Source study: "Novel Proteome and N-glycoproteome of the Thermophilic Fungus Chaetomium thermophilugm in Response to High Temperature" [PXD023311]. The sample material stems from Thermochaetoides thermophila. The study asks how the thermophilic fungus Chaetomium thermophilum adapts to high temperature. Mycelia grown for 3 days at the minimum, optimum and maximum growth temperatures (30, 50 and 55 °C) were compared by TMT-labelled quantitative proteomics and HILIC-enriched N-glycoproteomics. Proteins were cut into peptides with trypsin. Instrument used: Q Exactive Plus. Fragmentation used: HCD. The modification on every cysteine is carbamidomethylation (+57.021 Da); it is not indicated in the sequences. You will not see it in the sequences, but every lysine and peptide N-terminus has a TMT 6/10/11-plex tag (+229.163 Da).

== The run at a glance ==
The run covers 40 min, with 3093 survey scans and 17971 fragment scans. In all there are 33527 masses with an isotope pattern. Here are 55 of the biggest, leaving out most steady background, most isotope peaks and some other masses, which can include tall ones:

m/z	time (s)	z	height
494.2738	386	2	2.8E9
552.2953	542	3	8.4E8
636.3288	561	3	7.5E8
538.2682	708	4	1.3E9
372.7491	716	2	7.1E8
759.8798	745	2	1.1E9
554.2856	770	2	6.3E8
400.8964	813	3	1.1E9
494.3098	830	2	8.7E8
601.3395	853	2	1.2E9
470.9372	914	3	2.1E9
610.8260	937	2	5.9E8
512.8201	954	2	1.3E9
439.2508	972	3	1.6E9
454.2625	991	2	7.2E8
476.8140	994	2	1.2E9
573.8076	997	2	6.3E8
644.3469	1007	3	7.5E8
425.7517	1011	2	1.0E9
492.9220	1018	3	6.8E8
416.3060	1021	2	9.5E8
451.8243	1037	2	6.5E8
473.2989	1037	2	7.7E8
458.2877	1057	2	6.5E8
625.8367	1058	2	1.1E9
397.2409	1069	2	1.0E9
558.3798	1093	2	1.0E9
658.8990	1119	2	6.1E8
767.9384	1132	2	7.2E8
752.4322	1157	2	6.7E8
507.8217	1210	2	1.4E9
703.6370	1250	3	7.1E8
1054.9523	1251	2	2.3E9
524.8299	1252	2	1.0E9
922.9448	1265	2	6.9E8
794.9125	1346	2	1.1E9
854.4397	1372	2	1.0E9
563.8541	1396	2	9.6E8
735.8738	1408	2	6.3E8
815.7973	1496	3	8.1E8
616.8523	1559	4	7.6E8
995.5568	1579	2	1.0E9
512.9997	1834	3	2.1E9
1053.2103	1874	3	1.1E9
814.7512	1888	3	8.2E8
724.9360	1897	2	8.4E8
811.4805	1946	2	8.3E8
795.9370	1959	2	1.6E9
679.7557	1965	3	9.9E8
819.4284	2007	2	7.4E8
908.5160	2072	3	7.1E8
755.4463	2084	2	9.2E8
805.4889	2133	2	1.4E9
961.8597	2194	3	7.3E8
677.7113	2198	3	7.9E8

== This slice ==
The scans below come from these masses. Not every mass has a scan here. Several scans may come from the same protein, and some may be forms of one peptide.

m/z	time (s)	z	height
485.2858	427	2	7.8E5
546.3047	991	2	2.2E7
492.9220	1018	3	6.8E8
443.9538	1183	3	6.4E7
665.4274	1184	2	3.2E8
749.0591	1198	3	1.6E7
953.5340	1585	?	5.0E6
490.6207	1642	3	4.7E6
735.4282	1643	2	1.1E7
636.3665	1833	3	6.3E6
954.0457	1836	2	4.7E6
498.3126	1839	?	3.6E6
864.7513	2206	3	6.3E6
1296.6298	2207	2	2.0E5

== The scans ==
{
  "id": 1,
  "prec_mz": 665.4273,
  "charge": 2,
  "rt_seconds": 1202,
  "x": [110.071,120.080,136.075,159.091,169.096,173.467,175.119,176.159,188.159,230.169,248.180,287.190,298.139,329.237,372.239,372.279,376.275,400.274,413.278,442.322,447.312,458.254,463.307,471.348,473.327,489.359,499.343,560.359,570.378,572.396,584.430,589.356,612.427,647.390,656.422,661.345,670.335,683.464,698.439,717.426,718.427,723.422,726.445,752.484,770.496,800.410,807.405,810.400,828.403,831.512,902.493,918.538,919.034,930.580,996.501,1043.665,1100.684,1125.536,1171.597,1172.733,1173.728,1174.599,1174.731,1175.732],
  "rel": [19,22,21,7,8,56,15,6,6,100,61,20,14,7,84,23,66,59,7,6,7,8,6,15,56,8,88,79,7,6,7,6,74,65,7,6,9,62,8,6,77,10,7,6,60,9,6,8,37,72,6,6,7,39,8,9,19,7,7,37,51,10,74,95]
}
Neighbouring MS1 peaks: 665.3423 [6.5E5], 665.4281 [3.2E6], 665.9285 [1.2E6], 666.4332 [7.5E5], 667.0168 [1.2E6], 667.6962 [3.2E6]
Interpreted peaks:
376.275 y1
463.307 y2
560.359 y3
647.390 y4
718.427 y5
831.512 y6
930.580 y7
1043.665 y8
287.190 b1
400.274 b2
499.343 b3
612.427 b4
683.464 b5
770.496 b6
752.484 b6-H2O
372.279 a2
471.348 a3
584.430 a4
656.422 precursor-H2O^2+
230.169 cleaved tag
Putative peptide: GLVIASPSK
Certainty: 99%
Other candidates: none found

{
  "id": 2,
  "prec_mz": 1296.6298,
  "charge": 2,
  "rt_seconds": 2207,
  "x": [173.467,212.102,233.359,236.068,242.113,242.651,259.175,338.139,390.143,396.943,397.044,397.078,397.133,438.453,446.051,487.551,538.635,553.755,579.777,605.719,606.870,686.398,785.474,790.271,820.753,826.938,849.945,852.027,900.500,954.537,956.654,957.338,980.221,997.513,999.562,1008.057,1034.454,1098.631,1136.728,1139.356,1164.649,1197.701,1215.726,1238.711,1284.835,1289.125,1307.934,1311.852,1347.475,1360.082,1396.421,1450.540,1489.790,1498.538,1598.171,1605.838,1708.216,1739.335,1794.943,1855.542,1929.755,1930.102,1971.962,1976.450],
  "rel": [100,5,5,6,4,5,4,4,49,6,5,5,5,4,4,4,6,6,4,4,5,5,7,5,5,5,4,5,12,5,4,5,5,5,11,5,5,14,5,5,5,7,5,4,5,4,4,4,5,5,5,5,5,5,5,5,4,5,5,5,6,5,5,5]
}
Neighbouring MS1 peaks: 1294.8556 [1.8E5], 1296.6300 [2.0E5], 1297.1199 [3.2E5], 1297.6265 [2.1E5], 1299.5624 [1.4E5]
Interpreted peaks:
236.068 y2
390.143 y4
686.398 b6
785.474 b7
900.500 b8
999.562 b9
1098.631 b10
1197.701 b11
212.102 int PGG
Putative peptide: VGGSGVVDVVVEEVFNGDGGTPGGC
Certainty: 90%
Other candidates: none found

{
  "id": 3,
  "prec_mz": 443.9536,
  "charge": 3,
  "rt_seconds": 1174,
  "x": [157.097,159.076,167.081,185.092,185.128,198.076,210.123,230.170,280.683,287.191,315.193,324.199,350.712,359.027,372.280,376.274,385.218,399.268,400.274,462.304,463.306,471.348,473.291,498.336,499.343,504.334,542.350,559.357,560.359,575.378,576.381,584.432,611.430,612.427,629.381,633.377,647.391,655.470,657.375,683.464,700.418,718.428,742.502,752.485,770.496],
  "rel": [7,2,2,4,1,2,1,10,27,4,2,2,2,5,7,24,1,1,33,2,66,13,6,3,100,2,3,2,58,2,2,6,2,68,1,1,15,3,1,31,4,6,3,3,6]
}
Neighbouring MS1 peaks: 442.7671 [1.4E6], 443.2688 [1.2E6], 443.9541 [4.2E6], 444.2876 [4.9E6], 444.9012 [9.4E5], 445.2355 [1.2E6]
Same neutral mass as scan 1, at another charge and at about the same time. Shared peaks include scan 1's b4, b5, b6, y1, y2, y3, y4 and y5.
Interpreted peaks:
376.274 y1
463.306 y2
560.359 y3
280.683 y3^2+
647.391 y4
324.199 y4^2+
718.428 y5
287.191 b1
400.274 b2
499.343 b3
612.427 b4
683.464 b5
770.496 b6
542.350 y3-H2O
629.381 y4-H2O
315.193 y4-H2O^2+
700.418 y5-H2O
350.712 y5-H2O^2+
752.485 b6-H2O
372.280 a2
471.348 a3
584.432 a4
655.470 a5
742.502 a6
157.097 int SP-CO
159.076 int AS
167.081 int SP-H2O
185.092 int SP
185.128 int IA
230.170 cleaved tag
Putative peptide: GLVIASPSK
Certainty: 99%
Other candidates: none found

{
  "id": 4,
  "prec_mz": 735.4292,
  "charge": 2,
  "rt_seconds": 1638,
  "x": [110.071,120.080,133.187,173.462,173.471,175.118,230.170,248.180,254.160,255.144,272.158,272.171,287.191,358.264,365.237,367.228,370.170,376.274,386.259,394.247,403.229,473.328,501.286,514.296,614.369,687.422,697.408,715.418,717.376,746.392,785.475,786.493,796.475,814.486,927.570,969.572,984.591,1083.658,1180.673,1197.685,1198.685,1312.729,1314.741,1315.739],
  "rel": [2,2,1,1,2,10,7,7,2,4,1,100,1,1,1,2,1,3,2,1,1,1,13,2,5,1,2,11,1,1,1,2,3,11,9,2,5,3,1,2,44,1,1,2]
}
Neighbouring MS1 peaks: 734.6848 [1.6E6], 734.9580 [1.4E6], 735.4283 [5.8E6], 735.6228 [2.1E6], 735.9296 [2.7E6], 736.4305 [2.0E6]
Interpreted peaks:
175.118 y1
272.171 y2
969.572 y9
287.191 b1
386.259 b2
501.286 b3
614.369 b4
715.418 b5
814.486 b6
927.570 b7
984.591 b8
1083.658 b9
1198.685 b10
254.160 y2-H2O
255.144 y2-NH3
370.170 y3-NH3
697.408 b5-H2O
796.475 b6-H2O
1180.673 b10-H2O
358.264 a2
687.422 a5
786.493 a6
230.170 cleaved tag
Putative peptide: GVDLTVLGVDPR
Certainty: 99%
Other candidates: none found

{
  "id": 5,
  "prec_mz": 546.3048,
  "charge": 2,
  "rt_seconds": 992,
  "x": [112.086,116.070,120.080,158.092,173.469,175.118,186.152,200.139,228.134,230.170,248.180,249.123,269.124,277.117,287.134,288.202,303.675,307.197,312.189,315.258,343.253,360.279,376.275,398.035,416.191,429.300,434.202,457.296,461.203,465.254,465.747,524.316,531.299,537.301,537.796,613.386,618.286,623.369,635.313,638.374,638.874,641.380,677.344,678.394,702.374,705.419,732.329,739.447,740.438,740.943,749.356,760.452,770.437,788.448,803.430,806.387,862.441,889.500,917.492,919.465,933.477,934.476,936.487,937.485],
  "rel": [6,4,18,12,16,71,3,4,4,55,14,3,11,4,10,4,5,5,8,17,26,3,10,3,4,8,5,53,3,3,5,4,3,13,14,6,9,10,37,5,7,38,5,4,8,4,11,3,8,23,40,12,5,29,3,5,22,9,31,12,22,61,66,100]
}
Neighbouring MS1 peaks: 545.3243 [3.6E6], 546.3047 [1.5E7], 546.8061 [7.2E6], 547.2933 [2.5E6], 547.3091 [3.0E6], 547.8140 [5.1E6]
Interpreted peaks:
175.118 y1
635.313 y5
749.356 y6
343.253 b1
457.296 b2
641.380 b4
788.448 b5
917.492 b6
158.092 y1-NH3
287.134 y2-NH3
434.202 y3-NH3
618.286 y5-NH3
732.329 y6-NH3
623.369 b4-H2O
770.437 b5-H2O
315.258 a1
429.300 a2
613.386 a4
760.452 a5
889.500 a6
537.301 precursor-H2O^2+
537.796 precursor-NH3^2+
249.123 int FE-CO
277.117 int FE
461.203 int PSFE
112.086 imm(R-NH3)
120.080 imm(F)
230.170 cleaved tag
Putative peptide: LNPSFER
Certainty: 99%
Other candidates: none found

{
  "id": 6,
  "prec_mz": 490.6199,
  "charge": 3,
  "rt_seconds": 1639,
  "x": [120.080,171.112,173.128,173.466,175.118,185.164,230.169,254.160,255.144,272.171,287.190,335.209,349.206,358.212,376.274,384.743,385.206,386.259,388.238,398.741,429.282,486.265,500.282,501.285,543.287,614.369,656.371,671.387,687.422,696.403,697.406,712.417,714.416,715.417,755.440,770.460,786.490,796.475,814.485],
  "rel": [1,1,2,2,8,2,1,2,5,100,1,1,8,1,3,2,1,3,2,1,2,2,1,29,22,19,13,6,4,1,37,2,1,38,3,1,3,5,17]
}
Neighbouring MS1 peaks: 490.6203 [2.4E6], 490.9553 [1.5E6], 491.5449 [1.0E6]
Same neutral mass as scan 4, at another charge and at about the same time. Recurring here: that scan's b1, b2, b3, b4, b5, b6, y1 and y2.
Interpreted peaks:
175.118 y1
272.171 y2
486.265 y4
543.287 y5
656.371 y6
755.440 y7
287.190 b1
386.259 b2
501.285 b3
614.369 b4
715.417 b5
814.485 b6
254.160 y2-H2O
255.144 y2-NH3
697.406 b5-H2O
796.475 b6-H2O
687.422 a5
786.490 a6
171.112 int LG
385.206 int LGVD
230.169 cleaved tag
Putative peptide: GVDLTVLGVDPR
Certainty: 99%
Other candidates: none found

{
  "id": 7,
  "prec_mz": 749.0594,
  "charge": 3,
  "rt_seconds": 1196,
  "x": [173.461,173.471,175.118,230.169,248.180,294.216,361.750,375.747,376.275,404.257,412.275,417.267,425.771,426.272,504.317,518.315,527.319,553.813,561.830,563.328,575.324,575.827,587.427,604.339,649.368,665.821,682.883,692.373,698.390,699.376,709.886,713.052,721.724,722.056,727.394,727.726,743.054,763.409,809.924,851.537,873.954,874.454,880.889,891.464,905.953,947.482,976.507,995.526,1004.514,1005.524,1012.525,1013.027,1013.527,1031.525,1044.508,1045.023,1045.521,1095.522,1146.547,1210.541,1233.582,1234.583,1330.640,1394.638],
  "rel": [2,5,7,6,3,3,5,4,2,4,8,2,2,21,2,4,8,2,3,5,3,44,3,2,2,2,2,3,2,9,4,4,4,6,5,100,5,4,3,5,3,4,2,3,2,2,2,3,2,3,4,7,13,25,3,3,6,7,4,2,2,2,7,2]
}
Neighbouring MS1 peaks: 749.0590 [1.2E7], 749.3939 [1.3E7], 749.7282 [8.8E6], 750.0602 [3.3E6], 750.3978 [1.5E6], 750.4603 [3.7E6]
Interpreted peaks:
175.118 y1
563.328 y4
692.373 y5
763.409 y6
891.464 y7
1095.522 y9
1210.541 y10
1394.638 y12
587.427 b1
294.216 b1^2+
375.747 b2^2+
851.537 b3
426.272 b3^2+
518.315 b5^2+
575.827 b6^2+
604.339 b7^2+
905.953 b12^2+
1031.525 y9-CH4SO
1146.547 y10-CH4SO
1233.582 y11-CH4SO
1330.640 y12-CH4SO
417.267 b3-H2O^2+
727.726 precursor-CH4SO^3+
743.054 precursor-H2O^3+
230.169 cleaved tag
1234.583 y11-CH4SO 13C
Putative peptide: KYTPSN[Deamidated]GM[Oxidation]QAEQFLR
Certainty: 99%
Other candidates: none found

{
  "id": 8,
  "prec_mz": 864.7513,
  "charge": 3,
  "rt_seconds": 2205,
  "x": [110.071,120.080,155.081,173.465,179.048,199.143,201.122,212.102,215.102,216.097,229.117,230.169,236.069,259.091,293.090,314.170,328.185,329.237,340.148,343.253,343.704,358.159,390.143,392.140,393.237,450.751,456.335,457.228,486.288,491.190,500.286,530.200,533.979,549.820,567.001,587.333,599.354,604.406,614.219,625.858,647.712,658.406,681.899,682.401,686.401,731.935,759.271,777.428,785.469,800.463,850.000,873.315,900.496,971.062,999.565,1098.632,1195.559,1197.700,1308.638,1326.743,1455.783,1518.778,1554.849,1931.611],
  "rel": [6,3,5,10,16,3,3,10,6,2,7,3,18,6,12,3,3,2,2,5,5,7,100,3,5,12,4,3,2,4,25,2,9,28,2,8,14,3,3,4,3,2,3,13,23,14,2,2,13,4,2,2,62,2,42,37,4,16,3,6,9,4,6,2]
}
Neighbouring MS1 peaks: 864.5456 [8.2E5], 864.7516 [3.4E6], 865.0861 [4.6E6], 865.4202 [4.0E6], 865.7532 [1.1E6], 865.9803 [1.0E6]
The same neutral mass as scan 2, in a different charge state and at about the same time. Recurring here: scan 2's b6, b7, b8, b9, b10, b11, y2 and y4.
Interpreted peaks:
179.048 y1
236.069 y2
293.090 y3
390.143 y4
491.190 y5
329.237 b1
587.333 b5
686.401 b6
785.469 b7
900.496 b8
999.565 b9
1098.632 b10
1197.700 b11
1326.743 b12
1455.783 b13
1554.849 b14
530.200 y6-H2O
759.271 y9-H2O
873.315 y10-H2O
658.406 a6
155.081 int PG
199.143 int VV
201.122 int VE-CO
212.102 int PGG
215.102 int VD
216.097 int GGT
229.117 int VE
259.091 int EE
314.170 int VVD
328.185 int VVE
340.148 int VEE-H2O
358.159 int VEE
457.228 int VVEE
120.080 imm(F)
230.169 cleaved tag
Putative peptide: VGGSGVVDVVVEEVFNGDGGTPGGC
Certainty: 99%
Other candidates: none found

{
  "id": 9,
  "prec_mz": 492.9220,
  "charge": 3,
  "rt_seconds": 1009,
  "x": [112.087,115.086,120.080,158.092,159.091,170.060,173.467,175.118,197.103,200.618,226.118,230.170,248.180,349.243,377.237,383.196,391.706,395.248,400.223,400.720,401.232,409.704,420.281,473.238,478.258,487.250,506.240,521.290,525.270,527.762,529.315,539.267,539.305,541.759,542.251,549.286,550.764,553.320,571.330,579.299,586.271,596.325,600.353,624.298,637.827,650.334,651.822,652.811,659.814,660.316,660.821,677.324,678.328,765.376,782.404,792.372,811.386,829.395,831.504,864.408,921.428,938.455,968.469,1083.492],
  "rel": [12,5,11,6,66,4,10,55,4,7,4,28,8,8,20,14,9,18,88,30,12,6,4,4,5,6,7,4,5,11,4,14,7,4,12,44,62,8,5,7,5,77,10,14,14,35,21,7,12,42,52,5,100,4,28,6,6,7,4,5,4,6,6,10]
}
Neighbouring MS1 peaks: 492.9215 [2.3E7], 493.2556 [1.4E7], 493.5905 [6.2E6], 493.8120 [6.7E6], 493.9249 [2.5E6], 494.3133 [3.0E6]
Interpreted peaks:
175.118 y1
400.223 y3
200.618 y3^2+
678.328 b4
864.408 b5
921.428 b6
539.267 b7^2+
651.822 b9^2+
158.092 y1-NH3
383.196 y3-NH3
539.305 y4-NH3
596.325 y5-NH3
782.404 y6-NH3
391.706 y6-NH3^2+
660.316 b4-H2O
650.334 a4
487.250 precursor-NH3^3+
226.118 int PQ
112.087 imm(R-NH3)
159.091 imm(W)
Putative peptide: YNGNWGRPQR
Certainty: 80%
Other candidates: none of these, probability 20%

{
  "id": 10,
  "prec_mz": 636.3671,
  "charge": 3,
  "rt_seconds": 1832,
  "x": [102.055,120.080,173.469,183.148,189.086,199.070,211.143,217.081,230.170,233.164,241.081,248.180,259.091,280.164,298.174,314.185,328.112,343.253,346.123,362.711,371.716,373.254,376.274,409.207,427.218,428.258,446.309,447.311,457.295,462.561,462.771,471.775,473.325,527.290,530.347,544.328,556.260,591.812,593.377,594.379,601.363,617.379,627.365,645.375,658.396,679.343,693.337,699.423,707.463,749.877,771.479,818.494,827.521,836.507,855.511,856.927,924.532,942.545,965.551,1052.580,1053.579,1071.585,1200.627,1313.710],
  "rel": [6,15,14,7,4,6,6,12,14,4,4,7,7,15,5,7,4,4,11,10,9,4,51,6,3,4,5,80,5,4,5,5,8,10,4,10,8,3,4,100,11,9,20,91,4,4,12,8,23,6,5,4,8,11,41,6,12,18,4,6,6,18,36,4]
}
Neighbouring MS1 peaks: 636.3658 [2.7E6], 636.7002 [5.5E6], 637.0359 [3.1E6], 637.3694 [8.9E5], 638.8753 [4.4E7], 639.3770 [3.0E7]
Interpreted peaks:
376.274 y1
447.311 y2
594.379 y3
707.463 y4
836.507 y5
965.551 y6
1052.580 y7
343.253 b1
457.295 b2
544.328 b3
645.375 b4
855.511 b6
942.545 b7
1071.585 b8
1200.627 b9
1313.710 b10
818.494 y5-H2O
627.365 b4-H2O
924.532 b7-H2O
1053.579 b8-H2O
617.379 a4
827.521 a6
183.148 int PL-CO
189.086 int ST
199.070 int SE-H2O
211.143 int PL
217.081 int SE
241.081 int EE-H2O
259.091 int EE
280.164 int PLS-H2O
298.174 int PLS
328.112 int SEE-H2O
346.123 int SEE
427.218 int PLSE
556.260 int PLSEE
102.055 imm(E)
120.080 imm(F)
230.170 cleaved tag
Putative peptide: INSTPLSEELFAK
Certainty: 99%
Other candidates: none found

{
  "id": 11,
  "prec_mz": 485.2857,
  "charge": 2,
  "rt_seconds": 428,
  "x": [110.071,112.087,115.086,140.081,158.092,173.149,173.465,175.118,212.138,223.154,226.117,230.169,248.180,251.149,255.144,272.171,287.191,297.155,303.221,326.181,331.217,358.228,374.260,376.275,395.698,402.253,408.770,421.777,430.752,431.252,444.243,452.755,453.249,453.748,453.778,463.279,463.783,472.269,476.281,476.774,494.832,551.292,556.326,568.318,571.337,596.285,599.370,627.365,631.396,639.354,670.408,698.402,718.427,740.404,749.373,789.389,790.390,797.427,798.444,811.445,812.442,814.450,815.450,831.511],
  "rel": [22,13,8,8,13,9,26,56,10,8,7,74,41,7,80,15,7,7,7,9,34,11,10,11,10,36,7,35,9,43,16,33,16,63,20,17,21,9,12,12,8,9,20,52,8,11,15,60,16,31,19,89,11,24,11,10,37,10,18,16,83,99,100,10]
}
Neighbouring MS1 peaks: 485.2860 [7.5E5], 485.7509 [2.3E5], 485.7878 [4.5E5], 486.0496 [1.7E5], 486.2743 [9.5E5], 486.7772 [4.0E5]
Interpreted peaks:
175.118 y1
272.171 y2
568.318 y6
639.354 y7
331.217 b1
402.253 b2
556.326 b4
627.365 b5
698.402 b6
158.092 y1-NH3
255.144 y2-NH3
326.181 y3-NH3
551.292 y6-NH3
303.221 a1
374.260 a2
599.370 a5
670.408 a6
476.281 precursor-H2O^2+
476.774 precursor-NH3^2+
226.117 int APG
297.155 int APGA
112.087 imm(R-NH3)
230.169 cleaved tag
Putative peptide: TAPGAAPR
Certainty: 85%
Other candidates: none of these, probability 15%

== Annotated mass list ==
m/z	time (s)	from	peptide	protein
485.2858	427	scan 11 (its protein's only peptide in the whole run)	TAPGAAPR	DUF155 domain-containing protein (G0SD01) (rests on one peptide)
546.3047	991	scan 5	LNPSFER	Folylpolyglutamate synthase (G0SHY7)
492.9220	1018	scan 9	YNGNWGRPQR (uncertain)	Glucoamylase (G0S3E5), if the peptide is right
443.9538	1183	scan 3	GLVIASPSK	Glucoamylase (G0S3E5)
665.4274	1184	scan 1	GLVIASPSK	Glucoamylase (G0S3E5)
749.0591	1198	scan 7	KYTPSN[Deamidated]GM[Oxidation]QAEQFLR	Glucoamylase (G0S3E5)
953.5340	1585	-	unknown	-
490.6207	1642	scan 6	GVDLTVLGVDPR	Folylpolyglutamate synthase (G0SHY7)
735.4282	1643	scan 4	GVDLTVLGVDPR	Folylpolyglutamate synthase (G0SHY7)
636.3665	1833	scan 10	INSTPLSEELFAK	Folylpolyglutamate synthase (G0SHY7)
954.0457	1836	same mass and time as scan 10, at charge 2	INSTPLSEELFAK	Folylpolyglutamate synthase (G0SHY7)
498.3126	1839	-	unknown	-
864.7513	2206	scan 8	VGGSGVVDVVVEEVFNGDGGTPGGC	Glucoamylase (G0S3E5)
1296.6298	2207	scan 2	VGGSGVVDVVVEEVFNGDGGTPGGC	Glucoamylase (G0S3E5)

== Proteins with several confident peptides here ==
- Scans 1, 2, 3, 7 and 8: 3 peptides of Glucoamylase (CTHT_0020730, G0S3E5, Chaetomium thermophilum). These scans cover residues 92-100, 454-468 and 639-663 of its 663 residues. Scan 9 may belong here too.
- Scans 4, 5, 6 and 10: 3 peptides of Folylpolyglutamate synthase (CTHT_0073840, G0SHY7, Chaetomium thermophilum). These scans cover residues 112-124, 249-260 and 291-297 of its 494 residues.